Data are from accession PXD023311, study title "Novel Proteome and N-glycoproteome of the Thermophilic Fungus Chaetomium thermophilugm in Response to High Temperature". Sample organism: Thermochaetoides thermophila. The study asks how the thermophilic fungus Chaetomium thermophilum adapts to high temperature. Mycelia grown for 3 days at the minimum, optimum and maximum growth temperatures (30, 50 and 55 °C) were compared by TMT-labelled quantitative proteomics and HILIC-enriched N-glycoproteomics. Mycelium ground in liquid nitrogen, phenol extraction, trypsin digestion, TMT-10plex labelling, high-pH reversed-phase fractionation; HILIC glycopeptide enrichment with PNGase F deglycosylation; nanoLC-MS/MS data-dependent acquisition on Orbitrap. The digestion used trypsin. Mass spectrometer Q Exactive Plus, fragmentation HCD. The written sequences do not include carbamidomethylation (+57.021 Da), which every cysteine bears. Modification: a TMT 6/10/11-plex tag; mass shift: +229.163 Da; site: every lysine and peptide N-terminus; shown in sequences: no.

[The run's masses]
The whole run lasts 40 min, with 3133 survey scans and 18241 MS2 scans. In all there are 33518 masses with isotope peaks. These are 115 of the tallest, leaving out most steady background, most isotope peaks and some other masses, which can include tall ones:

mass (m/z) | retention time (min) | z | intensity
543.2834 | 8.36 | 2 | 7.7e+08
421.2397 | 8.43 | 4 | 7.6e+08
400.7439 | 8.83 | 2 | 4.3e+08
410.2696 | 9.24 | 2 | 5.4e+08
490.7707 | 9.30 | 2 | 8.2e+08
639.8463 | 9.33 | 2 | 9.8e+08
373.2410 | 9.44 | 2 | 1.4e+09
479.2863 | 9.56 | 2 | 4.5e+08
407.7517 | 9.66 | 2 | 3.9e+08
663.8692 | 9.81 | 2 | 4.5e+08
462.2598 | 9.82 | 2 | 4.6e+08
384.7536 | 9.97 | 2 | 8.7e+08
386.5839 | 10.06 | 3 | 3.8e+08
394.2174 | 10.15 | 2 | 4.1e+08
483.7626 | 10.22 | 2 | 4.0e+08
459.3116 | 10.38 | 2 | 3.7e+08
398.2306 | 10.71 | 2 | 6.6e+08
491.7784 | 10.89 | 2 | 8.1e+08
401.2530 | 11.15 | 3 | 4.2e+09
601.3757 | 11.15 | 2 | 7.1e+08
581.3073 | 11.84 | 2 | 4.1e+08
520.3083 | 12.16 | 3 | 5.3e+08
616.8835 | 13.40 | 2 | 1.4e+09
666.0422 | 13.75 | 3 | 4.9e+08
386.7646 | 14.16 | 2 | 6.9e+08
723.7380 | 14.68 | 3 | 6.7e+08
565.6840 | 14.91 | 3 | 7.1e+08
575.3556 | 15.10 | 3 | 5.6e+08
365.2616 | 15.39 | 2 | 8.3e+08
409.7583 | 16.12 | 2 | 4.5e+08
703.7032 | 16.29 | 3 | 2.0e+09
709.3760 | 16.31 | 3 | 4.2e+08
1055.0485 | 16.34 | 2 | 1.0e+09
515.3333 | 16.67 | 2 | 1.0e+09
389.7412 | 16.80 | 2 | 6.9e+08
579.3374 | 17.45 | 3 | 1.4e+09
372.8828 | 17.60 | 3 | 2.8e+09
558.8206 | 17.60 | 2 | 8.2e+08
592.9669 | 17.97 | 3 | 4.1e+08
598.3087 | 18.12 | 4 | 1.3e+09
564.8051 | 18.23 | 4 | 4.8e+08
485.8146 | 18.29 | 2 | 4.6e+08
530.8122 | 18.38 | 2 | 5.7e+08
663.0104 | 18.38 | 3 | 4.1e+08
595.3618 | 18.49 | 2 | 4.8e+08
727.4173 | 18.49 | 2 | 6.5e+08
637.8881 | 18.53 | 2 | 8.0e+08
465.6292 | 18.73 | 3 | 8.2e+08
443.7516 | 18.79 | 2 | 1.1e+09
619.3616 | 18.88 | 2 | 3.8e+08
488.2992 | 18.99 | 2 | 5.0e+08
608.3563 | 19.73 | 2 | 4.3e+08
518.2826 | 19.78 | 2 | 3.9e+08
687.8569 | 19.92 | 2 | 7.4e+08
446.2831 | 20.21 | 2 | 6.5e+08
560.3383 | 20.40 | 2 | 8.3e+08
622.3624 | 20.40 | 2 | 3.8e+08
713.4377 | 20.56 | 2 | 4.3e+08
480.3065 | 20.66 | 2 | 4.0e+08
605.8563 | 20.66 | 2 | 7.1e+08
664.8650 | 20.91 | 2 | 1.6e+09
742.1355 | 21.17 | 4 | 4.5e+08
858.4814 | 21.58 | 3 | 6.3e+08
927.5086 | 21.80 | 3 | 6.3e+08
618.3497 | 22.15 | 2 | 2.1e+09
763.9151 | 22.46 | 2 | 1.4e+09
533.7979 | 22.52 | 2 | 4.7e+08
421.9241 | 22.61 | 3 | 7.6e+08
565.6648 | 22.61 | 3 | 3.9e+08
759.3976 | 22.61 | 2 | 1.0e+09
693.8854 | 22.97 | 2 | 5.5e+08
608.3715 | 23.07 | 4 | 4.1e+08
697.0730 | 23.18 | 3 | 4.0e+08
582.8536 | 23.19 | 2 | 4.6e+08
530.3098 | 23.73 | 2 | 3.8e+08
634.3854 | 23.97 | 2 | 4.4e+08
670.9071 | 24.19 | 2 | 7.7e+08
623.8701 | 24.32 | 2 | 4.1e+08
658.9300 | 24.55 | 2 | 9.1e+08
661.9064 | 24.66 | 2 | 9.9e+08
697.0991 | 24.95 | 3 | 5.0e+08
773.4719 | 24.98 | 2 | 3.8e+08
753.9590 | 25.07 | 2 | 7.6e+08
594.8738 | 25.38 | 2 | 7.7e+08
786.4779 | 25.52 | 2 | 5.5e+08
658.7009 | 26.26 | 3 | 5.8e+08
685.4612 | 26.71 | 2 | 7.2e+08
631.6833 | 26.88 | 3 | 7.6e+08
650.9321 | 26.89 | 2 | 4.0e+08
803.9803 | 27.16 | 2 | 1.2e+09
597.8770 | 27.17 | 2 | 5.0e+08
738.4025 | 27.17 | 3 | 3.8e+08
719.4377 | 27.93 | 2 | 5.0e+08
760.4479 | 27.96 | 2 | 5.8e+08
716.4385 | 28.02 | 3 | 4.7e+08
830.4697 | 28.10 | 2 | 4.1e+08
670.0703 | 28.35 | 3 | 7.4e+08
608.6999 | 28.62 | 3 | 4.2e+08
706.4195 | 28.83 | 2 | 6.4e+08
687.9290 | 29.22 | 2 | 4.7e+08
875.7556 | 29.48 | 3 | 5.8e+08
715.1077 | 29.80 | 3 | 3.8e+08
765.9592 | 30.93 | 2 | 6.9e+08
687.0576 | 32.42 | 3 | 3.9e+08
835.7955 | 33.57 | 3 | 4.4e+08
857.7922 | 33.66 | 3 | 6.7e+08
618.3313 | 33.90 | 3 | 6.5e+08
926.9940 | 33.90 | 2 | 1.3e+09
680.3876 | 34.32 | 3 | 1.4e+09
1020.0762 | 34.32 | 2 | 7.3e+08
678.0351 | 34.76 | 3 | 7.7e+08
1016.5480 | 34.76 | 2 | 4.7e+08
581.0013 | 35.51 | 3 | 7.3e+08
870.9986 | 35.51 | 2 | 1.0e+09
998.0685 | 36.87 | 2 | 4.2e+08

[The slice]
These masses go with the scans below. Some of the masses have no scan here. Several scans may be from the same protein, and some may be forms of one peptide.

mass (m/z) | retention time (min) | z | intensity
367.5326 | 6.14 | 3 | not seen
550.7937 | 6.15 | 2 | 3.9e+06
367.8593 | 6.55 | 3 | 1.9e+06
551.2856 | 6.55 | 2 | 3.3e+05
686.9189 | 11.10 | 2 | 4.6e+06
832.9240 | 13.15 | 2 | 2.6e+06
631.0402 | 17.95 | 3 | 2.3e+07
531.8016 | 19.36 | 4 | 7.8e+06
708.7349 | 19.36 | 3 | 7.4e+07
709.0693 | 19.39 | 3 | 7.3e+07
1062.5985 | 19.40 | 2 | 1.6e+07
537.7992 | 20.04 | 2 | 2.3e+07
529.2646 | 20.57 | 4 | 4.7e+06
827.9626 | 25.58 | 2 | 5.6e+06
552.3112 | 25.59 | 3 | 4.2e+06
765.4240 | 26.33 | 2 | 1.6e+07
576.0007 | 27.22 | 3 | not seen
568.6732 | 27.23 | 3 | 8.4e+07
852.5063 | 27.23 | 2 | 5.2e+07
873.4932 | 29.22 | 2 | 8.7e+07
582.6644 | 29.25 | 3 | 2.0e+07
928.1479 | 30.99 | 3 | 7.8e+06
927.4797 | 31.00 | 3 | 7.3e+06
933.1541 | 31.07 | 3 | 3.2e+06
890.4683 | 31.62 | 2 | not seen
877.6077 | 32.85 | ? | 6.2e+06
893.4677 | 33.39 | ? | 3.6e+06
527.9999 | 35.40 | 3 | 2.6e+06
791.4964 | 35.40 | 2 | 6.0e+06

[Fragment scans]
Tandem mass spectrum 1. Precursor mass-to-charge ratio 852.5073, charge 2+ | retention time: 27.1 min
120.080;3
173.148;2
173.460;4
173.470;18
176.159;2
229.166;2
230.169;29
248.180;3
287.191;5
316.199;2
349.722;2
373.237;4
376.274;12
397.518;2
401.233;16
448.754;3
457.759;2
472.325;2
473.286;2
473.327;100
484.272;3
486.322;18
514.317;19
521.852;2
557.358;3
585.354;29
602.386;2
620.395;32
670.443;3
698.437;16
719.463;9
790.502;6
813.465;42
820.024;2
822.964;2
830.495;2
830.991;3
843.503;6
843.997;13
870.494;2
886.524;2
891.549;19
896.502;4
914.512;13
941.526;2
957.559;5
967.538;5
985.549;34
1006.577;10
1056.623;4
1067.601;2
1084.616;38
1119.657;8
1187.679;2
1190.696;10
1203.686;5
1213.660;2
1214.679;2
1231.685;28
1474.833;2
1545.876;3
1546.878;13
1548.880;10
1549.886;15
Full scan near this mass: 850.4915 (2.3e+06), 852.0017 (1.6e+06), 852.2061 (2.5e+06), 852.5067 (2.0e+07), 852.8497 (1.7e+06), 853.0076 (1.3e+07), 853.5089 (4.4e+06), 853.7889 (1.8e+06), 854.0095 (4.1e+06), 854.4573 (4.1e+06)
Shortlist:
#1 GNIALDTAVFPK, probability 0.99
Protein: Probable Xaa-Pro aminopeptidase P (CTHT_0022480, G0S4E0, Chaetomium thermophilum)
Assigned peaks: 376.27 [y1]; 473.33 [y2]; 620.40 [y3]; 719.46 [y4]; 790.50 [y5]; 891.55 [y6]; 1006.58 [y7]; 1119.66 [y8]; 1190.70 [y9]; 287.19 [b1]; 401.23 [b2]; 514.32 [b3]; 585.35 [b4]; 698.44 [b5]; 813.47 [b6]; 914.51 [b7]; 985.55 [b8]; 1084.62 [b9]; 1231.69 [b10]; 602.39 [y3-H2O]; 896.50 [b7-H2O]; 967.54 [b8-H2O]; 373.24 [a2]; 486.32 [a3]; 557.36 [a4]; 670.44 [a5]; 957.56 [a8]; 1056.62 [a9]; 1203.69 [a10]; 843.50 [prec-H2O++]; 844.00 [prec-NH3++]; 120.08 [imm. F]; 230.17 [whole tag]

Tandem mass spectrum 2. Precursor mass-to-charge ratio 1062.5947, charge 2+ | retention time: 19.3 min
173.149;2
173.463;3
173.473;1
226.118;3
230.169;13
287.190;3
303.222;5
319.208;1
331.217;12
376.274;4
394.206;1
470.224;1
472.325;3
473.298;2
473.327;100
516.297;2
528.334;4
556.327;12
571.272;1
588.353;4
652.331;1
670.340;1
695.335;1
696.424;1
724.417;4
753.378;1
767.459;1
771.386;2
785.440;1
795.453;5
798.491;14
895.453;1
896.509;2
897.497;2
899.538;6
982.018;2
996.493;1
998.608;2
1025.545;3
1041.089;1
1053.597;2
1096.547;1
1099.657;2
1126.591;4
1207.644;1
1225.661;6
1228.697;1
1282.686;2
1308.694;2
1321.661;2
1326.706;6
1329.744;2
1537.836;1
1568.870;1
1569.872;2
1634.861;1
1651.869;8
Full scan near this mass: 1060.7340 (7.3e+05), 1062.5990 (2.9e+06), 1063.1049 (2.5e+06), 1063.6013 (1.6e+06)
Shortlist:
#1 TPQPAATETVTPLDPK, probability 0.99
Protein: Uncharacterized protein (CTHT_0044120, G0S908, Chaetomium thermophilum)
Assigned peaks: 376.27 [y1]; 473.33 [y2]; 588.35 [y3]; 798.49 [y5]; 899.54 [y6]; 998.61 [y7]; 1099.66 [y8]; 1228.70 [y9]; 1329.74 [y10]; 1568.87 [y13]; 897.50 [y15++]; 331.22 [b1]; 556.33 [b3]; 724.42 [b5]; 795.45 [b6]; 896.51 [b7]; 1025.55 [b8]; 1126.59 [b9]; 1225.66 [b10]; 1326.71 [b11]; 1651.87 [b14]; 1207.64 [b10-H2O]; 1308.69 [b11-H2O]; 303.22 [a1]; 528.33 [a3]; 696.42 [a5]; 767.46 [a6]; 1053.60 [prec-H2O++]; 226.12 [int PQ]; 394.21 [int PQPA]; 470.22 [int PAATE]; 571.27 [int PAATET]; 230.17 [whole tag]; 1569.87 [y13 13C]

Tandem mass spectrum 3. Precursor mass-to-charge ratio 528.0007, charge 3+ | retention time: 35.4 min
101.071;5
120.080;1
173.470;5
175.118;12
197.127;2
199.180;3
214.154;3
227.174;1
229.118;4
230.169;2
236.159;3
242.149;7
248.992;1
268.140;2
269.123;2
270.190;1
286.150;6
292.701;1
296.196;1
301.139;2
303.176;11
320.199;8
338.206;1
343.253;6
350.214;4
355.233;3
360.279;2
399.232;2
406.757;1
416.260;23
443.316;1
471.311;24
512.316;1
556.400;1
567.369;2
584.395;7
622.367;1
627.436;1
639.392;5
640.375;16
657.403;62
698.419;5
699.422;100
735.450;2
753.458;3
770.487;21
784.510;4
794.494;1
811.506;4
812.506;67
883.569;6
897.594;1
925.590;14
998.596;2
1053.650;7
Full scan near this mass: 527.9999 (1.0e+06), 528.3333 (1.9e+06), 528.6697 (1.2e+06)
Shortlist:
#1 LQLDLLQLIQR, probability 0.99
Protein: DNA polymerase (CTHT_0028750, G0S7T5, Chaetomium thermophilum)
Assigned peaks: 175.12 [y1]; 303.18 [y2]; 416.26 [y3]; 657.40 [y5]; 770.49 [y6]; 883.57 [y7]; 998.60 [y8]; 343.25 [b1]; 471.31 [b2]; 584.40 [b3]; 699.42 [b4]; 812.51 [b5]; 925.59 [b6]; 1053.65 [b7]; 286.15 [y2-NH3]; 399.23 [y3-NH3]; 512.32 [y4-NH3]; 640.38 [y5-NH3]; 753.46 [y6-NH3]; 567.37 [b3-NH3]; 794.49 [b5-H2O]; 443.32 [a2]; 556.40 [a3]; 784.51 [a5]; 897.59 [a6]; 199.18 [int LL-CO]; 214.15 [int QL-CO]; 227.17 [int LL]; 229.12 [int LD]; 242.15 [int QL]; 355.23 [int LLQ]; 101.07 [imm. Q]; 230.17 [whole tag]

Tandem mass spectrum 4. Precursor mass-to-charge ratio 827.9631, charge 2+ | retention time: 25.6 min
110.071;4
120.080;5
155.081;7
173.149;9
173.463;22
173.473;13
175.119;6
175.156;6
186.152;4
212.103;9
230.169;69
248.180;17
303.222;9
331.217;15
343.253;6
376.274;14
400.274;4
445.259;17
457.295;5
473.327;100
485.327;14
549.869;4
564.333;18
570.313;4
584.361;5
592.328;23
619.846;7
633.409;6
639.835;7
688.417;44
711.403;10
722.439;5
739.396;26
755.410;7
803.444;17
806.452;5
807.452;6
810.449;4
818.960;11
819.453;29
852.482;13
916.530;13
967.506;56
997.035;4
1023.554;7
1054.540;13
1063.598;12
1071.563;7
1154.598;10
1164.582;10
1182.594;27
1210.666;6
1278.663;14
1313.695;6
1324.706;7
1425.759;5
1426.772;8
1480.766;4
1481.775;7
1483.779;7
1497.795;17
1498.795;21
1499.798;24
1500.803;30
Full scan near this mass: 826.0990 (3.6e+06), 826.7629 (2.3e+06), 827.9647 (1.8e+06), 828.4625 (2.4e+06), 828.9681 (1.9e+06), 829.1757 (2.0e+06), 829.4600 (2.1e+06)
Shortlist:
#1 TNFFLDSQPK, probability 0.99
Protein: Uncharacterized protein (CTHT_0035430, G0S6S5, Chaetomium thermophilum)
Assigned peaks: 376.27 [y1]; 473.33 [y2]; 688.42 [y4]; 803.44 [y5]; 916.53 [y6]; 1063.60 [y7]; 1210.67 [y8]; 1324.71 [y9]; 331.22 [b1]; 445.26 [b2]; 592.33 [b3]; 739.40 [b4]; 852.48 [b5]; 967.51 [b6]; 1054.54 [b7]; 1182.59 [b8]; 584.36 [y3-NH3]; 1164.58 [b8-H2O]; 303.22 [a1]; 564.33 [a3]; 711.40 [a4]; 1154.60 [a8]; 818.96 [prec-H2O++]; 819.45 [prec-NH3++]; 120.08 [imm. F]; 230.17 [whole tag]

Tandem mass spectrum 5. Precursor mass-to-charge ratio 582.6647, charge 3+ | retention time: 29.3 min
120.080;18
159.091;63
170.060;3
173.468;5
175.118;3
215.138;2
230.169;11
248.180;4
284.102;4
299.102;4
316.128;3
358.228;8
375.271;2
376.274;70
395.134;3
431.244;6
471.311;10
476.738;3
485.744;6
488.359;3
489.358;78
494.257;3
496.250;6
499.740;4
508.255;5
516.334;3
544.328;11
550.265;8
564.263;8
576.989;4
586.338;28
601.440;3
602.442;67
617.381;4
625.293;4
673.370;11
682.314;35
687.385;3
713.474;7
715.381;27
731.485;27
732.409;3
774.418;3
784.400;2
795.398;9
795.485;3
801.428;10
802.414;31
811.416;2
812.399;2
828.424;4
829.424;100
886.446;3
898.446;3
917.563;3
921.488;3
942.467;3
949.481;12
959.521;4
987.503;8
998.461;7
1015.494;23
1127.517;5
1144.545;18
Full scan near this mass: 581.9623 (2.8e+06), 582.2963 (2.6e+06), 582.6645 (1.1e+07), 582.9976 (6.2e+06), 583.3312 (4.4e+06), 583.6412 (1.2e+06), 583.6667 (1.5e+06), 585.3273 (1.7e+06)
Shortlist:
#1 QLDENWELLK, probability 0.99
Protein: Probable Xaa-Pro aminopeptidase P (CTHT_0022480, G0S4E0, Chaetomium thermophilum)
Assigned peaks: 376.27 [y1]; 489.36 [y2]; 602.44 [y3]; 731.49 [y4]; 917.56 [y5]; 358.23 [b1]; 471.31 [b2]; 586.34 [b3]; 715.38 [b4]; 829.42 [b5]; 1015.49 [b6]; 1144.55 [b7]; 713.47 [y4-H2O]; 811.42 [b5-H2O]; 812.40 [b5-NH3]; 1127.52 [b7-NH3]; 687.39 [a4]; 801.43 [a5]; 987.50 [a6]; 576.99 [prec-NH3+++]; 316.13 [int WE]; 159.09 [imm. W]; 230.17 [whole tag]
Likely also present: SNIEEFIGESSFR/3 at m/z 581.96, with 175.12 [y1]; 431.24 [b2]; 496.25 [y4]; 544.33 [b3]; 625.29 [y5]; 673.37 [b4]; 682.31 [y6]; 795.40 [y7]; 802.41 [b5]; 942.47 [y8]; 949.48 [b6]

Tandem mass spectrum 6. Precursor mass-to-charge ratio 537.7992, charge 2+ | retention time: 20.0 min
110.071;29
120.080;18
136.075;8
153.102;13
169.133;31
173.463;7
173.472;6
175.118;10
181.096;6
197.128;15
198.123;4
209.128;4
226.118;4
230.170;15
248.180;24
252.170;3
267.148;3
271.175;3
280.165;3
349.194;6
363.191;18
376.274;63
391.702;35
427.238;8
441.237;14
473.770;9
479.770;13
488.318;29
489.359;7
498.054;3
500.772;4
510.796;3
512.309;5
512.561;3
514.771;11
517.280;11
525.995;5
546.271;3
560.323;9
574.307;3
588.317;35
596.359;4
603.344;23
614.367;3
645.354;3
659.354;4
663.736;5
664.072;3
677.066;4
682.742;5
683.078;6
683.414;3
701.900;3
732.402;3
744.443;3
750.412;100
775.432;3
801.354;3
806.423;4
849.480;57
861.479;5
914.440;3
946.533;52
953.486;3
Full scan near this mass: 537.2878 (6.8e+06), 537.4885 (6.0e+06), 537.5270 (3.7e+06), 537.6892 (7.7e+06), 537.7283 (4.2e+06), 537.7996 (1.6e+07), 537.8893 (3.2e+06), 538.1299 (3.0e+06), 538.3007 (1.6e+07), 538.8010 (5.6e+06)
Shortlist: no confident match

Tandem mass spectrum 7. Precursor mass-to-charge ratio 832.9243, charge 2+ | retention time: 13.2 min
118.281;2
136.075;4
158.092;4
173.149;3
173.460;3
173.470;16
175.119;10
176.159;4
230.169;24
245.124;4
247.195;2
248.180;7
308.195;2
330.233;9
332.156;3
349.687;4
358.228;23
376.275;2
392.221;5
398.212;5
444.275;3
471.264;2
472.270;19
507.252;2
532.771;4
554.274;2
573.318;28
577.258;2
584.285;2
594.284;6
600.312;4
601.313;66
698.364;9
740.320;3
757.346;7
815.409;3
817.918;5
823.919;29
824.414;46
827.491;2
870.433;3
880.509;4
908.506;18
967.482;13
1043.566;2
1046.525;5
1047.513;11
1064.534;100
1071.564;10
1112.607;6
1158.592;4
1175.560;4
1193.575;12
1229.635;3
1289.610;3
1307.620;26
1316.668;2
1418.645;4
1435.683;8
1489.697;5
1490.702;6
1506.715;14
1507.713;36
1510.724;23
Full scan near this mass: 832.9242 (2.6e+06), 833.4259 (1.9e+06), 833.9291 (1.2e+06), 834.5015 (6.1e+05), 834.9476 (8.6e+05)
Shortlist:
#1 QNEPPIYSASSSR, probability 0.99
Protein: Uncharacterized protein (CTHT_0067880, G0SGX2, Chaetomium thermophilum)
Assigned peaks: 175.12 [y1]; 507.25 [y5]; 594.28 [y6]; 757.35 [y7]; 870.43 [y8]; 967.48 [y9]; 1064.53 [y10]; 532.77 [y10++]; 1193.58 [y11]; 1307.62 [y12]; 358.23 [b1]; 472.27 [b2]; 601.31 [b3]; 698.36 [b4]; 908.51 [b6]; 1071.56 [b7]; 1158.59 [b8]; 1229.64 [b9]; 1316.67 [b10]; 158.09 [y1-NH3]; 245.12 [y2-NH3]; 332.16 [y3-NH3]; 577.26 [y6-NH3]; 740.32 [y7-NH3]; 1046.53 [y10-H2O]; 1047.51 [y10-NH3]; 1175.56 [y11-H2O]; 1289.61 [y12-H2O]; 584.29 [b3-NH3]; 330.23 [a1]; 444.28 [a2]; 573.32 [a3]; 880.51 [a6]; 1043.57 [a7]; 823.92 [prec-H2O++]; 824.41 [prec-NH3++]; 308.20 [int PPI]; 136.08 [imm. Y]; 230.17 [whole tag]

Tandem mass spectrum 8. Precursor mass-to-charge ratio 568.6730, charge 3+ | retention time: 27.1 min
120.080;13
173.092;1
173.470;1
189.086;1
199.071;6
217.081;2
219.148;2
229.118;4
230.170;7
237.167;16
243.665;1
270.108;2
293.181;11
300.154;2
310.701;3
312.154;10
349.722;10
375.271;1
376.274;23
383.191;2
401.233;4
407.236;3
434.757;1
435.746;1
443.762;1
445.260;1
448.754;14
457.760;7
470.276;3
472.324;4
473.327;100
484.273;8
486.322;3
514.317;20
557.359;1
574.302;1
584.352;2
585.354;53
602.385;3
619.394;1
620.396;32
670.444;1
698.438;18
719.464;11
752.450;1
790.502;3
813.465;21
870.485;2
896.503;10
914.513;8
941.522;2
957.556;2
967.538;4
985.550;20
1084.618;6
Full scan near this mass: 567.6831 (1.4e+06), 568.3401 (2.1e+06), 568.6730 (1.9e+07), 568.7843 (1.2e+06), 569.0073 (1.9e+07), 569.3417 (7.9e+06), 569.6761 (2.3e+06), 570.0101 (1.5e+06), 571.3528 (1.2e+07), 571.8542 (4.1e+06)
Same neutral mass as scan 1, at another charge and at about the same time. Recurring here: that scan's b7, b8, b9, y1, y2, y3, y4 and y5.
Shortlist:
#1 GNIALDTAVFPK, probability 0.99
Protein: Probable Xaa-Pro aminopeptidase P (CTHT_0022480, G0S4E0, Chaetomium thermophilum)
Assigned peaks: 376.27 [y1]; 473.33 [y2]; 237.17 [y2++]; 620.40 [y3]; 310.70 [y3++]; 719.46 [y4]; 790.50 [y5]; 401.23 [b2]; 514.32 [b3]; 585.35 [b4]; 698.44 [b5]; 813.47 [b6]; 914.51 [b7]; 985.55 [b8]; 1084.62 [b9]; 602.39 [y3-H2O]; 896.50 [b7-H2O]; 967.54 [b8-H2O]; 486.32 [a3]; 557.36 [a4]; 670.44 [a5]; 957.56 [a8]; 173.09 [int TA]; 189.09 [int DT-CO]; 199.07 [int DT-H2O]; 217.08 [int DT]; 229.12 [int LD]; 300.15 [int ALD]; 120.08 [imm. F]; 230.17 [whole tag]

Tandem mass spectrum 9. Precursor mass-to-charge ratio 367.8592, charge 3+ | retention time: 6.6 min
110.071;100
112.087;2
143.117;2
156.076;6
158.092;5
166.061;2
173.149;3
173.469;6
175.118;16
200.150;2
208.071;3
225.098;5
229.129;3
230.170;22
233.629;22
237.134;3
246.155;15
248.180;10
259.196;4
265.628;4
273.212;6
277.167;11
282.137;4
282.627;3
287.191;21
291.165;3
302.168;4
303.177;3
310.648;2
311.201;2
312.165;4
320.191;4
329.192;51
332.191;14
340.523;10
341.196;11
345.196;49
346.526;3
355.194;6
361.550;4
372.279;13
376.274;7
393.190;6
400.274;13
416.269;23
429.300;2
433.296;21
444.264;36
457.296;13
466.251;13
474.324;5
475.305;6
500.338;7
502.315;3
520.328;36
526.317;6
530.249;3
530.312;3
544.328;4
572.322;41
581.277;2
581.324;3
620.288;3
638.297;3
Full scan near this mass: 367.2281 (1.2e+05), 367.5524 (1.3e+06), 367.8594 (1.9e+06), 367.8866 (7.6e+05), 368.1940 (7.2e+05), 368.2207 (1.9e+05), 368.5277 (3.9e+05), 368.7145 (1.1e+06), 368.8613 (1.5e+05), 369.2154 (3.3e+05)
Shortlist:
#1 GLGN(+0.98)HM(+15.99)AR, probability 0.99
Protein: Uncharacterized protein (CTHT_0044120, G0S908, Chaetomium thermophilum)
Assigned peaks: 175.12 [y1]; 246.16 [y2]; 393.19 [y3]; 530.25 [y4]; 265.63 [y4++]; 287.19 [b1]; 400.27 [b2]; 457.30 [b3]; 572.32 [b4]; 355.19 [b5++]; 158.09 [y1-NH3]; 229.13 [y2-NH3]; 329.19 [y3-CH4SO]; 466.25 [y4-CH4SO]; 233.63 [y4-CH4SO++]; 581.28 [y5-CH4SO]; 638.30 [y6-CH4SO]; 259.20 [a1]; 372.28 [a2]; 429.30 [a3]; 544.33 [a4]; 346.53 [prec-CH4SO+++]; 110.07 [imm. H]; 112.09 [imm. R-NH3]; 230.17 [whole tag]

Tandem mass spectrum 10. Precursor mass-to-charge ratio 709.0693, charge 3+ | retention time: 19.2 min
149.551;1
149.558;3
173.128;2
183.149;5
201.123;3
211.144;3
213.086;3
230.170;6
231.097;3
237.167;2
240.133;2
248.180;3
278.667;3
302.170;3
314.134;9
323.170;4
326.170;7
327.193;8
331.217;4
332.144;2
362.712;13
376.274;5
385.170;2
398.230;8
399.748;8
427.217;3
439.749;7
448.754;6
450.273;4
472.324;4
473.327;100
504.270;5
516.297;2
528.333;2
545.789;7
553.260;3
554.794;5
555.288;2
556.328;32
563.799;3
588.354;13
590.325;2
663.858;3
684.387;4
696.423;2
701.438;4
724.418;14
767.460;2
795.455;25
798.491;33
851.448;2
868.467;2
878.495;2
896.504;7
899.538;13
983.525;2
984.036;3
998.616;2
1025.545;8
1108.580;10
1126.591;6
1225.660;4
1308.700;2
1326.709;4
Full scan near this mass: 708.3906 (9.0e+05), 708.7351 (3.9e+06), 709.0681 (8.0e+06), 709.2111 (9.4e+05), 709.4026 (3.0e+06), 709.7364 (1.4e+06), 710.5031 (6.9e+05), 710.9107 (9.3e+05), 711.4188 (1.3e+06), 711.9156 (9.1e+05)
Shortlist:
#1 TPQPAATETVTPLDPK at M+1, probability 0.99
Protein: Uncharacterized protein (CTHT_0044120, G0S908, Chaetomium thermophilum)
Assigned peaks: 376.27 [y1]; 473.33 [y2]; 237.17 [y2++]; 588.35 [y3]; 701.44 [y4]; 798.49 [y5]; 399.75 [y5++]; 899.54 [y6]; 450.27 [y6++]; 331.22 [b1]; 556.33 [b3]; 724.42 [b5]; 795.46 [b6]; 896.50 [b7]; 1025.55 [b8]; 1126.59 [b9]; 1225.66 [b10]; 1326.71 [b11]; 878.50 [b7-H2O]; 1108.58 [b9-H2O]; 1308.70 [b11-H2O]; 528.33 [a3]; 696.42 [a5]; 767.46 [a6]; 173.13 [int TV-CO]; 183.15 [int PL-CO]; 201.12 [int TV]; 211.14 [int PL]; 213.09 [int DP]; 231.10 [int TE]; 240.13 [int PAA]; 302.17 [int TVT]; 314.13 [int TET-H2O]; 323.17 [int PQP]; 326.17 [int PLD]; 332.14 [int TET]; 427.22 [int TPLD]; 230.17 [whole tag]

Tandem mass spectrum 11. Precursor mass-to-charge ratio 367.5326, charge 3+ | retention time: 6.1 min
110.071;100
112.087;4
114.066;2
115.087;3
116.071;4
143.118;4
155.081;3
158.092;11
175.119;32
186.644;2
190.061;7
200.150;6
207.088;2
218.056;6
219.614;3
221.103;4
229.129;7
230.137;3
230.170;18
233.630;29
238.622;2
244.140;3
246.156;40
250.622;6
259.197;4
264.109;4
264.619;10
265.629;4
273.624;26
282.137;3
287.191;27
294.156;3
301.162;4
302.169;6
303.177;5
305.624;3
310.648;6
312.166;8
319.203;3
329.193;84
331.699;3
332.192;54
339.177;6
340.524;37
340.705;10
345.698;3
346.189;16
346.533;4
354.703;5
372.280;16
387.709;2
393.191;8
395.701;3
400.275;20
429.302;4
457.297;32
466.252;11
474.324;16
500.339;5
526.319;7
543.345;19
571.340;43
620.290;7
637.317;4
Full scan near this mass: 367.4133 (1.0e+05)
Relative to scan 9, the neutral mass is about 0.98 Da lighter. Shared peaks include scan 9's b1, b2, b3, y1, y2, y3 and y4++. Moved by the same mass, divided by the ion's charge: scan 9's b4 to 571.34, b5++ to 354.70.
Shortlist:
#1 GLGNHM(+15.99)AR, probability 0.99
Protein: Uncharacterized protein (CTHT_0044120, G0S908, Chaetomium thermophilum)
Assigned peaks: 175.12 [y1]; 246.16 [y2]; 393.19 [y3]; 265.63 [y4++]; 287.19 [b1]; 400.28 [b2]; 457.30 [b3]; 571.34 [b4]; 354.70 [b5++]; 158.09 [y1-NH3]; 229.13 [y2-NH3]; 329.19 [y3-CH4SO]; 466.25 [y4-CH4SO]; 233.63 [y4-CH4SO++]; 637.32 [y6-CH4SO]; 345.70 [b5-H2O++]; 346.19 [b5-NH3++]; 259.20 [a1]; 372.28 [a2]; 429.30 [a3]; 543.35 [a4]; 110.07 [imm. H]; 112.09 [imm. R-NH3]; 230.17 [whole tag]

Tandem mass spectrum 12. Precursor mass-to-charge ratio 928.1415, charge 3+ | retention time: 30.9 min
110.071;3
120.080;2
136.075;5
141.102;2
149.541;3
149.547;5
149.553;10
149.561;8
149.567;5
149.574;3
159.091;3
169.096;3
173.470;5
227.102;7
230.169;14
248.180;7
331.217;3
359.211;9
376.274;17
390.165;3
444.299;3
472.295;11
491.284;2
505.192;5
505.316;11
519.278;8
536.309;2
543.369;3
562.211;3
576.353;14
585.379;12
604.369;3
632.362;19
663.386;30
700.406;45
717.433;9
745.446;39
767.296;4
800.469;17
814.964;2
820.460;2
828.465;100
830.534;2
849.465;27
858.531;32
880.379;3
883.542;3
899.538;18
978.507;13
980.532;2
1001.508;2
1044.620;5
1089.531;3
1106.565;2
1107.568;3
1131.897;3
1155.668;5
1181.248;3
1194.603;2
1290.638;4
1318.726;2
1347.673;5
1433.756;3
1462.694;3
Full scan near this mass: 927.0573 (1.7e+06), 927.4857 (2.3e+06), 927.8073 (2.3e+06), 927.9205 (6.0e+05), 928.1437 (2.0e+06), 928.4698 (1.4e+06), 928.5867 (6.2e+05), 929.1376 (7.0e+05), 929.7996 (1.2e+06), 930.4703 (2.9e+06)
Shortlist:
#1 TGMILIAPEYDGPSQEWSAEK at M+2, probability 0.99
Protein: Actin cytoskeleton-regulatory complex protein SLA1 (CTHT_0003190, G0RZJ6, Chaetomium thermophilum)
Assigned peaks: 376.27 [y1]; 505.32 [y2]; 576.35 [y3]; 663.39 [y4]; 849.47 [y5]; 978.51 [y6]; 1106.57 [y7]; 1347.67 [y10]; 1462.69 [y11]; 331.22 [b1]; 519.28 [b3]; 632.36 [b4]; 745.45 [b5]; 858.53 [b6]; 1155.67 [b9]; 1318.73 [b10]; 1433.76 [b11]; 1089.53 [y7-NH3]; 491.28 [a3]; 604.37 [a4]; 830.53 [a6]; 141.10 [int AP-CO]; 169.10 [int AP]; 227.10 [int PE]; 390.17 [int PEY]; 505.19 [int PEYD]; 562.21 [int PEYDG]; 136.08 [imm. Y]; 159.09 [imm. W]; 230.17 [whole tag]; 1107.57 [y7 13C]

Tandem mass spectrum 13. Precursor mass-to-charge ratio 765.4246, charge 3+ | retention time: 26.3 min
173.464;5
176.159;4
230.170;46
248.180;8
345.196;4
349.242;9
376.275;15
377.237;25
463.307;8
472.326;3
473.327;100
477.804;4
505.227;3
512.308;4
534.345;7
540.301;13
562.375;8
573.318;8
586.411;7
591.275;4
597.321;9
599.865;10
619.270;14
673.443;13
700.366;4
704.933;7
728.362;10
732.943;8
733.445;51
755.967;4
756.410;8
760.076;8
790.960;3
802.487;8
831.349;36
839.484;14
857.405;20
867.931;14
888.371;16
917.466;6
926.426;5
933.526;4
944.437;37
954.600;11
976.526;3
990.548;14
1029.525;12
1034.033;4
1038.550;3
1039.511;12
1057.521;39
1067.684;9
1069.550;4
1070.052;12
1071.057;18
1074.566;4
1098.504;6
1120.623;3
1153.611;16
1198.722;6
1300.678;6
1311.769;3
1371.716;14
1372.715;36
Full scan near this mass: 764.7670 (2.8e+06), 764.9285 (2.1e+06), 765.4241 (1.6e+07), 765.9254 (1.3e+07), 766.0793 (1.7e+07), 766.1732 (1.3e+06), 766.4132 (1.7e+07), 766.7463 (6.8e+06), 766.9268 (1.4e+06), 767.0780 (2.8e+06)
Shortlist: unassigned

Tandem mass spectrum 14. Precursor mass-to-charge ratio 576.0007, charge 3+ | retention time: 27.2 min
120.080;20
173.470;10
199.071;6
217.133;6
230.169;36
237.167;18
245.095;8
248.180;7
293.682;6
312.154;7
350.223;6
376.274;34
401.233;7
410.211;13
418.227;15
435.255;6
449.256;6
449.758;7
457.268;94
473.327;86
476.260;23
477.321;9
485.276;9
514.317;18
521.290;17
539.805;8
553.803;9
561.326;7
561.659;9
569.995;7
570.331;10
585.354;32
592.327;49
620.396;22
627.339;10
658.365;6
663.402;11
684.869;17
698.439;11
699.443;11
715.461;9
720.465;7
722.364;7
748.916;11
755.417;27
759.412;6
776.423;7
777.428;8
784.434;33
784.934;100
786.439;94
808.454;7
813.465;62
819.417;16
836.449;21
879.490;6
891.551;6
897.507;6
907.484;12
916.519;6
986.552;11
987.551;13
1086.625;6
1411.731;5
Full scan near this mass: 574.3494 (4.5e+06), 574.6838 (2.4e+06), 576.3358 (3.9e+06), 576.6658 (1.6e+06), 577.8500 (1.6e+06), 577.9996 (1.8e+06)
Relative to scan 1, this peptide measures about 21.98 Da heavier. The peaks in common include that scan's b2, b3, b4, b5, y1, y2, y3 and y6.
Shortlist:
#1 GNIALDTAVFPK, carrying a sodium ion in place of a proton (+21.982 Da) at an undetermined site, probability 0.90
Protein: Probable Xaa-Pro aminopeptidase P (CTHT_0022480, G0S4E0, Chaetomium thermophilum)
Assigned peaks: 376.27 [y1]; 473.33 [y2]; 237.17 [y2++]; 620.40 [y3]; 891.55 [y6]; 401.23 [b2]; 514.32 [b3]; 585.35 [b4]; 698.44 [b5]; 570.00 [prec-H2O+++]; 120.08 [imm. F]; 230.17 [whole tag]; 570.33 [prec-H2O+++ 13C]

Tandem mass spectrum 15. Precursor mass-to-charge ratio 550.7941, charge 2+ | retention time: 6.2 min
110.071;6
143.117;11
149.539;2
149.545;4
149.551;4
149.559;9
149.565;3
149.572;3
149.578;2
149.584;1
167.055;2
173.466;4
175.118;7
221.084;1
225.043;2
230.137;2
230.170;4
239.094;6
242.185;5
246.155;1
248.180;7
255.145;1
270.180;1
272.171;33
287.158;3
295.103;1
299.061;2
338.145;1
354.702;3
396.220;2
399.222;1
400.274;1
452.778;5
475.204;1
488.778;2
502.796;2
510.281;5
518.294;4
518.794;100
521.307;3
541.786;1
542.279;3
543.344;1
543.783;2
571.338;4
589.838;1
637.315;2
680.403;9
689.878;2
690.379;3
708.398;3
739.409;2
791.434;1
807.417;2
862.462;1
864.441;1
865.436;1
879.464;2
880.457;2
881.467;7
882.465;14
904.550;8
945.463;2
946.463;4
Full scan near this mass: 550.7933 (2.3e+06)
The same neutral mass as scan 11, at another charge and at about the same time. Shared peaks include scan 11's b2, b4, b5++, y1 and y2.
Shortlist:
#1 GLGNHM(+15.99)AR, probability 0.90
Protein: Uncharacterized protein (CTHT_0044120, G0S908, Chaetomium thermophilum)
Assigned peaks: 175.12 [y1]; 246.16 [y2]; 400.27 [b2]; 571.34 [b4]; 708.40 [b5]; 354.70 [b5++]; 637.32 [y6-CH4SO]; 690.38 [b5-H2O]; 791.43 [b6-CH4SO]; 543.34 [a4]; 680.40 [a5]; 518.79 [prec-CH4SO++]; 541.79 [prec-H2O++]; 542.28 [prec-NH3++]; 110.07 [imm. H]; 230.17 [whole tag]

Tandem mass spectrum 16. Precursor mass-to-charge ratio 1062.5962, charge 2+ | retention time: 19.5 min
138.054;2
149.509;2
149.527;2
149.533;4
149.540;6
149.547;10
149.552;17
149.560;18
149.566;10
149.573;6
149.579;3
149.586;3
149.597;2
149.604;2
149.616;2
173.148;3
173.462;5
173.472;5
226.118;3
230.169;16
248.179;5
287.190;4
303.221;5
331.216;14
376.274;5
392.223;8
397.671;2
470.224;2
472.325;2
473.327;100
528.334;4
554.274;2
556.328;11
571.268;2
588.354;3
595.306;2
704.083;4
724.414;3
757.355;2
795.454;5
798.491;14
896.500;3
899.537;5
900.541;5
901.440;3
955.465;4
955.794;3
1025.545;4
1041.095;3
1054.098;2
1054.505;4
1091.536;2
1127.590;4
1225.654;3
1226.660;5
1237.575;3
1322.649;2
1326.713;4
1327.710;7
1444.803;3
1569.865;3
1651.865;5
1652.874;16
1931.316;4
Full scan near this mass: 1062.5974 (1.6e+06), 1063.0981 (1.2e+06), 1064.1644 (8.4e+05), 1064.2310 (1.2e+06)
Same precursor as scan 2 and at about the same time. Shared peaks include that scan's b10, b11, b14, y1, y2, y3, y5 and y6.
Shortlist:
#1 TPQPAATETVTPLDPK, probability 0.99
Protein: Uncharacterized protein (CTHT_0044120, G0S908, Chaetomium thermophilum)
Assigned peaks: 376.27 [y1]; 473.33 [y2]; 588.35 [y3]; 798.49 [y5]; 899.54 [y6]; 331.22 [b1]; 556.33 [b3]; 724.41 [b5]; 795.45 [b6]; 896.50 [b7]; 1025.55 [b8]; 1225.65 [b10]; 1326.71 [b11]; 1651.87 [b14]; 303.22 [a1]; 528.33 [a3]; 226.12 [int PQ]; 470.22 [int PAATE]; 571.27 [int PAATET]; 230.17 [whole tag]; 900.54 [y6 13C]

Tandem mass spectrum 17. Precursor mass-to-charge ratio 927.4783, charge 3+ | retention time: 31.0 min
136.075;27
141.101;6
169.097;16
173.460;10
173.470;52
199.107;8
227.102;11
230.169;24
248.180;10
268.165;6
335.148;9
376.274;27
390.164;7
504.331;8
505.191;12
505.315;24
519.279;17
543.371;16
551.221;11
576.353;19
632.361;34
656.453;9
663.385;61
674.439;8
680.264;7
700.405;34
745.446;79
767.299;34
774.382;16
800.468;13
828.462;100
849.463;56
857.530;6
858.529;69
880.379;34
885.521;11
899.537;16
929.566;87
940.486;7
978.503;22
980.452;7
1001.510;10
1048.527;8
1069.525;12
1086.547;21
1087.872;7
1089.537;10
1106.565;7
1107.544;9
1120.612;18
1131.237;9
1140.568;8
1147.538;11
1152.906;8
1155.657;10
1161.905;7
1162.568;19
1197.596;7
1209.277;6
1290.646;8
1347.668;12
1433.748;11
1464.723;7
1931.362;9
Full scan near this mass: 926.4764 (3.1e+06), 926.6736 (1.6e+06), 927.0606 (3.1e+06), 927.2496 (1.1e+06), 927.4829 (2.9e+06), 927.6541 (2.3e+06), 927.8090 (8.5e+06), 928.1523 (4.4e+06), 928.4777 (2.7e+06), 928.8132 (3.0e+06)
Shortlist:
#1 TGMILIAPEYDGPSQEWSAEK, probability 0.99
Protein: Actin cytoskeleton-regulatory complex protein SLA1 (CTHT_0003190, G0RZJ6, Chaetomium thermophilum)
Assigned peaks: 376.27 [y1]; 505.32 [y2]; 576.35 [y3]; 663.39 [y4]; 849.46 [y5]; 978.50 [y6]; 1106.57 [y7]; 1290.65 [y9]; 1347.67 [y10]; 519.28 [b3]; 632.36 [b4]; 745.45 [b5]; 858.53 [b6]; 929.57 [b7]; 1155.66 [b9]; 1433.75 [b11]; 1089.54 [y7-NH3]; 141.10 [int AP-CO]; 169.10 [int AP]; 199.11 [int PE-CO]; 227.10 [int PE]; 390.16 [int PEY]; 505.19 [int PEYD]; 136.08 [imm. Y]; 230.17 [whole tag]

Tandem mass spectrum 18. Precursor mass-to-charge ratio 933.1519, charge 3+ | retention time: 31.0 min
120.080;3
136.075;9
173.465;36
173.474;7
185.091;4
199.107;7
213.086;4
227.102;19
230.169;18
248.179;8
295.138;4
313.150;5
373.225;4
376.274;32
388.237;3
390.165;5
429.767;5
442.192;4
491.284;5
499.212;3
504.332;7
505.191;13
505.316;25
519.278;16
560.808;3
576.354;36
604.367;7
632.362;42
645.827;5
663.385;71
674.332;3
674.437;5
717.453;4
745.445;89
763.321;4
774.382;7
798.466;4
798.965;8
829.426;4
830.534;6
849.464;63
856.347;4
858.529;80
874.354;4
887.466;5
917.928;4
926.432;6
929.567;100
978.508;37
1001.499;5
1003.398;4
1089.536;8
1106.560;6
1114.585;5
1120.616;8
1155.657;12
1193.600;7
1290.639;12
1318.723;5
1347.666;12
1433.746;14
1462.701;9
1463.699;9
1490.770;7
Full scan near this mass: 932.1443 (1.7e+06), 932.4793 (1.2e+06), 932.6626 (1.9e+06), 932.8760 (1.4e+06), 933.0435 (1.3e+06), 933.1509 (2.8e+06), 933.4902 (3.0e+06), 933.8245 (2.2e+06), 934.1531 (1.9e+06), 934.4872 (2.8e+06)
Shortlist:
#1 TGMILIAPEYDGP(+15.99)SQEWSAEK at M+1, probability 0.85
#2 other, probability 0.15
Protein: Actin cytoskeleton-regulatory complex protein SLA1 (CTHT_0003190, G0RZJ6, Chaetomium thermophilum)
Assigned peaks: 376.27 [y1]; 505.32 [y2]; 576.35 [y3]; 663.39 [y4]; 849.46 [y5]; 978.51 [y6]; 1106.56 [y7]; 1193.60 [y8]; 388.24 [b2]; 519.28 [b3]; 632.36 [b4]; 745.45 [b5]; 858.53 [b6]; 929.57 [b7]; 1155.66 [b9]; 1318.72 [b10]; 1433.75 [b11]; 1490.77 [b12]; 1089.54 [y7-NH3]; 491.28 [a3]; 604.37 [a4]; 717.45 [a5]; 830.53 [a6]; 199.11 [int PE-CO]; 227.10 [int PE]; 390.17 [int PEY]; 505.19 [int PEYD]; 136.08 [imm. Y]; 230.17 [whole tag]

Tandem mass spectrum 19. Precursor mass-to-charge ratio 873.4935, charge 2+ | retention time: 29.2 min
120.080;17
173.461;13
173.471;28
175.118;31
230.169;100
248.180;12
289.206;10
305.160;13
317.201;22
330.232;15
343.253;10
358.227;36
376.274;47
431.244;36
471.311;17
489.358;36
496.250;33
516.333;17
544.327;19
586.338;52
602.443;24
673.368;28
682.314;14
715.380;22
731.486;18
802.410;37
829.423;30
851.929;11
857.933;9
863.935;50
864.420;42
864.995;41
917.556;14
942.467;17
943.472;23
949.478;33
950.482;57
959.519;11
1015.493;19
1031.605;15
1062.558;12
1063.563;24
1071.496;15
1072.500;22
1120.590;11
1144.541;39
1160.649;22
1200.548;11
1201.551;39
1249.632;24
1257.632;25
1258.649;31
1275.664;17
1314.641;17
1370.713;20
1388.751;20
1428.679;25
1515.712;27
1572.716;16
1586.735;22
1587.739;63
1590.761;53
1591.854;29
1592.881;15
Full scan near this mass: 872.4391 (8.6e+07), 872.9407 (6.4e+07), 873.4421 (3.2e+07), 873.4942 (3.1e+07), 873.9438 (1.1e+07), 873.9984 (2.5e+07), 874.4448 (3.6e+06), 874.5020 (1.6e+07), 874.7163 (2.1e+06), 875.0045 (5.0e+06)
The same neutral mass as scan 5, at another charge and at about the same time. Recurring here: that scan's b5, b6, b7, y1, y2, y3, y4 and y5.
Shortlist:
#1 QLDENWELLK, probability 0.99
Protein: Probable Xaa-Pro aminopeptidase P (CTHT_0022480, G0S4E0, Chaetomium thermophilum)
Assigned peaks: 376.27 [y1]; 489.36 [y2]; 602.44 [y3]; 731.49 [y4]; 917.56 [y5]; 1031.61 [y6]; 1160.65 [y7]; 1275.66 [y8]; 1388.75 [y9]; 358.23 [b1]; 471.31 [b2]; 586.34 [b3]; 715.38 [b4]; 829.42 [b5]; 1015.49 [b6]; 1144.54 [b7]; 1257.63 [b8]; 1370.71 [b9]; 1258.65 [y8-NH3]; 330.23 [a1]; 230.17 [whole tag]
Likely also present: SNIEEFIGESSFR/2 at m/z 872.44, with 175.12 [y1]; 431.24 [b2]; 496.25 [y4]; 544.33 [b3]; 673.37 [b4]; 682.31 [y6]; 802.41 [b5]; 942.47 [y8]; 949.48 [b6]; 1062.56 [b7]; 1200.55 [y10]

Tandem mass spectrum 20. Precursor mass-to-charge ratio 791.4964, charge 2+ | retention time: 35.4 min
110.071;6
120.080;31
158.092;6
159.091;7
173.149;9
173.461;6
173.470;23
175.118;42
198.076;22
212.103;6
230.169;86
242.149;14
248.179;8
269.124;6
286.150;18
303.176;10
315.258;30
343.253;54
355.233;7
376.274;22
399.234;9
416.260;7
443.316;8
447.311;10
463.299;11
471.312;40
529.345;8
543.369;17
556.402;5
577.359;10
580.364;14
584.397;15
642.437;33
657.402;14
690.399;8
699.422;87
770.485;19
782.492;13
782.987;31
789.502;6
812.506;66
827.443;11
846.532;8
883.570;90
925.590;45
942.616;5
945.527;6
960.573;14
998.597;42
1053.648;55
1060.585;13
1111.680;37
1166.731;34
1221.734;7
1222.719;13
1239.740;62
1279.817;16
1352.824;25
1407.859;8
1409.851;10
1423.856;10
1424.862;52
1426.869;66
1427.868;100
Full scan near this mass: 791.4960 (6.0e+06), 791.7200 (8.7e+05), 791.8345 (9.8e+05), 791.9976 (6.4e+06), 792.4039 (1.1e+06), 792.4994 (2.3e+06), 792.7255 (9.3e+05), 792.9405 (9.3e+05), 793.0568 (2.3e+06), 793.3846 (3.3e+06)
The same neutral mass as scan 3, at another charge and at about the same time. The peaks in common include scan 3's b7, y1, y2, y3, y5, y6, y7 and y8.
Shortlist:
#1 LQLDLLQLIQR, probability 0.99
Protein: DNA polymerase (CTHT_0028750, G0S7T5, Chaetomium thermophilum)
Assigned peaks: 175.12 [y1]; 303.18 [y2]; 416.26 [y3]; 529.35 [y4]; 657.40 [y5]; 770.49 [y6]; 883.57 [y7]; 998.60 [y8]; 1111.68 [y9]; 1239.74 [y10]; 343.25 [b1]; 471.31 [b2]; 584.40 [b3]; 699.42 [b4]; 812.51 [b5]; 925.59 [b6]; 1053.65 [b7]; 1166.73 [b8]; 1279.82 [b9]; 158.09 [y1-NH3]; 286.15 [y2-NH3]; 399.23 [y3-NH3]; 1221.73 [y10-H2O]; 1222.72 [y10-NH3]; 315.26 [a1]; 443.32 [a2]; 556.40 [a3]; 782.49 [prec-H2O++]; 782.99 [prec-NH3++]; 242.15 [int QL]; 355.23 [int LLQ]; 230.17 [whole tag]

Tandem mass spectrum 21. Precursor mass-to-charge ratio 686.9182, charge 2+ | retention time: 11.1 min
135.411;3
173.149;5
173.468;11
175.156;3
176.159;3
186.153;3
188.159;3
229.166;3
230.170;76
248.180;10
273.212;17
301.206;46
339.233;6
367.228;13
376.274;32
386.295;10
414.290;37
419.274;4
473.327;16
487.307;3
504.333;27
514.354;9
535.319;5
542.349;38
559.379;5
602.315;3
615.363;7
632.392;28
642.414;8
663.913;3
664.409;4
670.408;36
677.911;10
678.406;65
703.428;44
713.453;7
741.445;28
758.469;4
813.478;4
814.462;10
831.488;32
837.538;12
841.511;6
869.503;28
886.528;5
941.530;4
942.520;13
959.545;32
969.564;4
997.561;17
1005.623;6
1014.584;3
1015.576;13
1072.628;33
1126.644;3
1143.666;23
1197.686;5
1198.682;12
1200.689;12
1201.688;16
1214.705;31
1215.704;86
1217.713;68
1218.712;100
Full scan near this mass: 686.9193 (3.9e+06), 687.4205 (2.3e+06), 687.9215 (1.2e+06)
Shortlist:
#1 ALQQAQQK, probability 0.99
Protein: Actin cytoskeleton-regulatory complex protein SLA1 (CTHT_0003190, G0RZJ6, Chaetomium thermophilum)
Assigned peaks: 376.27 [y1]; 504.33 [y2]; 632.39 [y3]; 703.43 [y4]; 831.49 [y5]; 959.55 [y6]; 1072.63 [y7]; 301.21 [b1]; 414.29 [b2]; 542.35 [b3]; 670.41 [b4]; 741.45 [b5]; 869.50 [b6]; 997.56 [b7]; 487.31 [y2-NH3]; 615.36 [y3-NH3]; 814.46 [y5-NH3]; 942.52 [y6-NH3]; 273.21 [a1]; 386.30 [a2]; 514.35 [a3]; 642.41 [a4]; 713.45 [a5]; 841.51 [a6]; 969.56 [a7]; 677.91 [prec-H2O++]; 678.41 [prec-NH3++]; 230.17 [whole tag]

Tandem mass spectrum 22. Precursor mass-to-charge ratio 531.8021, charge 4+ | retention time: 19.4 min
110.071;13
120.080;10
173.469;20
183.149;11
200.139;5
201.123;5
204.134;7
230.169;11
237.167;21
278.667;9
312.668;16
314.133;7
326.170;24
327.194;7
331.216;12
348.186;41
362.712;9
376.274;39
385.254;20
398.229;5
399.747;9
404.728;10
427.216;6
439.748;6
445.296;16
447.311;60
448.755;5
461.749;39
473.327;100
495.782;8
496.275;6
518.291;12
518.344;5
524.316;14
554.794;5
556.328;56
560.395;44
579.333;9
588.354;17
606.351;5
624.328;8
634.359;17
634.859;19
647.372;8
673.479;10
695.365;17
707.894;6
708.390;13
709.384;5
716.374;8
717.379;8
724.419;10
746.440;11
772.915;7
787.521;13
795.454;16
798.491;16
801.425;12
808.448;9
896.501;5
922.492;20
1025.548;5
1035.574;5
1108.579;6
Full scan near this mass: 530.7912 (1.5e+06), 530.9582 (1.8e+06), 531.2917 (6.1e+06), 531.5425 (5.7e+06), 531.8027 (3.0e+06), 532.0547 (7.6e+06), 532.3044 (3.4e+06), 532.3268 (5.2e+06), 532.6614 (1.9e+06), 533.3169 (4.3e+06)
The same neutral mass as scan 16, in a different charge state and at about the same time. The peaks in common include scan 16's b5, b6, b7, b8, y1, y2, y3 and y5.
Shortlist:
#1 TPQPAATETVTPLDPK, probability 0.99
Protein: Uncharacterized protein (CTHT_0044120, G0S908, Chaetomium thermophilum)
Assigned peaks: 376.27 [y1]; 473.33 [y2]; 237.17 [y2++]; 588.35 [y3]; 798.49 [y5]; 399.75 [y5++]; 331.22 [b1]; 556.33 [b3]; 724.42 [b5]; 795.45 [b6]; 896.50 [b7]; 1025.55 [b8]; 1108.58 [b9-H2O]; 326.17 [int PLD]; 427.22 [int TPLD]; 230.17 [whole tag]
Likely also present: HEQALNILAK/3 at m/z 532.33, with 447.31 [y2]; 560.40 [y3]; 624.33 [b3]; 673.48 [y4]; 695.37 [b4]; 787.52 [y5]; 808.45 [b5]; 922.49 [b6]; 1035.57 [b7]

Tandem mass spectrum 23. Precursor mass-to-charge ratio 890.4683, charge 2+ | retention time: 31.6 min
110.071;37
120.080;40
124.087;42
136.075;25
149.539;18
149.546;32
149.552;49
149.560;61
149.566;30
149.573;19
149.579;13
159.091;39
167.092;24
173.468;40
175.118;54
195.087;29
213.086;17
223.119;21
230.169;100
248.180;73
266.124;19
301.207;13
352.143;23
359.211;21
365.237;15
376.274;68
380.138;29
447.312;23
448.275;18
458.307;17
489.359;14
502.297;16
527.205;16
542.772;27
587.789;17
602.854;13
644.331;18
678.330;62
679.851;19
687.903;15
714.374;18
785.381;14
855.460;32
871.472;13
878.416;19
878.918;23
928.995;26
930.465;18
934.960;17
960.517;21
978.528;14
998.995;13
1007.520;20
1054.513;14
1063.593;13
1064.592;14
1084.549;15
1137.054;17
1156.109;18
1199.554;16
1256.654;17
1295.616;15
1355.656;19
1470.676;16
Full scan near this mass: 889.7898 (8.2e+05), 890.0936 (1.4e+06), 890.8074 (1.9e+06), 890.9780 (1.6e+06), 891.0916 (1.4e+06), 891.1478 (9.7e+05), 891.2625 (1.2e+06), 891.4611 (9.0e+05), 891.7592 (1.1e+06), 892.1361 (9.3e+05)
Shortlist: no confident match

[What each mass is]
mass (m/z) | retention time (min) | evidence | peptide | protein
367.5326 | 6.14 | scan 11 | GLGNHM(+15.99)AR | Uncharacterized protein (G0S908)
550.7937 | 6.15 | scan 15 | GLGNHM(+15.99)AR | Uncharacterized protein (G0S908)
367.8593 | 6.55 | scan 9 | GLGN(+0.98)HM(+15.99)AR | Uncharacterized protein (G0S908)
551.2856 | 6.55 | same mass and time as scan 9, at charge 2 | GLGN(+0.98)HM(+15.99)AR | Uncharacterized protein (G0S908)
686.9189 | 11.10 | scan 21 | ALQQAQQK | Actin cytoskeleton-regulatory complex protein SLA1 (G0RZJ6)
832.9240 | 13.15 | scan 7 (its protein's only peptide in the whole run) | QNEPPIYSASSSR | Uncharacterized protein (G0SGX2) (rests on one peptide)
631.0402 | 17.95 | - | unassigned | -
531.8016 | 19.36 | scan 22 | TPQPAATETVTPLDPK | Uncharacterized protein (G0S908)
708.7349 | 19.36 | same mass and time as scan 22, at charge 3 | TPQPAATETVTPLDPK | Uncharacterized protein (G0S908)
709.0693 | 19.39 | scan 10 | TPQPAATETVTPLDPK at M+1 | Uncharacterized protein (G0S908)
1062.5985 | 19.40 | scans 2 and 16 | TPQPAATETVTPLDPK | Uncharacterized protein (G0S908)
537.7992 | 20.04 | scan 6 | unassigned | -
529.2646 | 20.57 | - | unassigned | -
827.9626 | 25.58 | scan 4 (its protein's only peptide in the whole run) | TNFFLDSQPK | Uncharacterized protein (G0S6S5) (rests on one peptide)
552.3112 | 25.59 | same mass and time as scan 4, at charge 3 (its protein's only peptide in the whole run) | TNFFLDSQPK | Uncharacterized protein (G0S6S5) (rests on one peptide)
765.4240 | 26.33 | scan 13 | unassigned | -
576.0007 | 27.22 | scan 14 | GNIALDTAVFPK + a sodium ion in place of a proton (+21.982 Da) (site open) | Probable Xaa-Pro aminopeptidase P (G0S4E0)
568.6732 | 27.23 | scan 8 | GNIALDTAVFPK | Probable Xaa-Pro aminopeptidase P (G0S4E0)
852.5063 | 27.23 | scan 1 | GNIALDTAVFPK | Probable Xaa-Pro aminopeptidase P (G0S4E0)
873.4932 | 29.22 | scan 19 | QLDENWELLK | Probable Xaa-Pro aminopeptidase P (G0S4E0)
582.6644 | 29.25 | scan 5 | QLDENWELLK | Probable Xaa-Pro aminopeptidase P (G0S4E0)
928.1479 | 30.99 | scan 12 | TGMILIAPEYDGPSQEWSAEK at M+2 | Actin cytoskeleton-regulatory complex protein SLA1 (G0RZJ6)
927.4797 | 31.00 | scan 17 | TGMILIAPEYDGPSQEWSAEK | Actin cytoskeleton-regulatory complex protein SLA1 (G0RZJ6)
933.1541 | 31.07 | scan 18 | TGMILIAPEYDGP(+15.99)SQEWSAEK at M+1 | Actin cytoskeleton-regulatory complex protein SLA1 (G0RZJ6)
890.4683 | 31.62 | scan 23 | unassigned | -
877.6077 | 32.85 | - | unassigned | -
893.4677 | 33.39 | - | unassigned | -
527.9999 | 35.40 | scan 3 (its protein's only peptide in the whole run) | LQLDLLQLIQR | DNA polymerase (G0S7T5) (rests on one peptide)
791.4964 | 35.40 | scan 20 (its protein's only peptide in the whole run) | LQLDLLQLIQR | DNA polymerase (G0S7T5) (rests on one peptide)

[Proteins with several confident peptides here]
- Scans 1, 5, 8, 14 and 19: 2 peptides of Probable Xaa-Pro aminopeptidase P (CTHT_0022480, G0S4E0, Chaetomium thermophilum). These scans cover residues 179-188 and 546-557 of its 714 residues.
- Scans 2, 9, 10, 11, 15, 16 and 22: 2 peptides of Uncharacterized protein (CTHT_0044120, G0S908, Chaetomium thermophilum). These scans cover residues 54-69 and 96-103 of its 334 residues.
- Scans 12, 17, 18 and 21: 2 peptides of Actin cytoskeleton-regulatory complex protein SLA1 (CTHT_0003190, G0RZJ6, Chaetomium thermophilum). These scans cover residues 333-353 and 799-806 of its 1265 residues.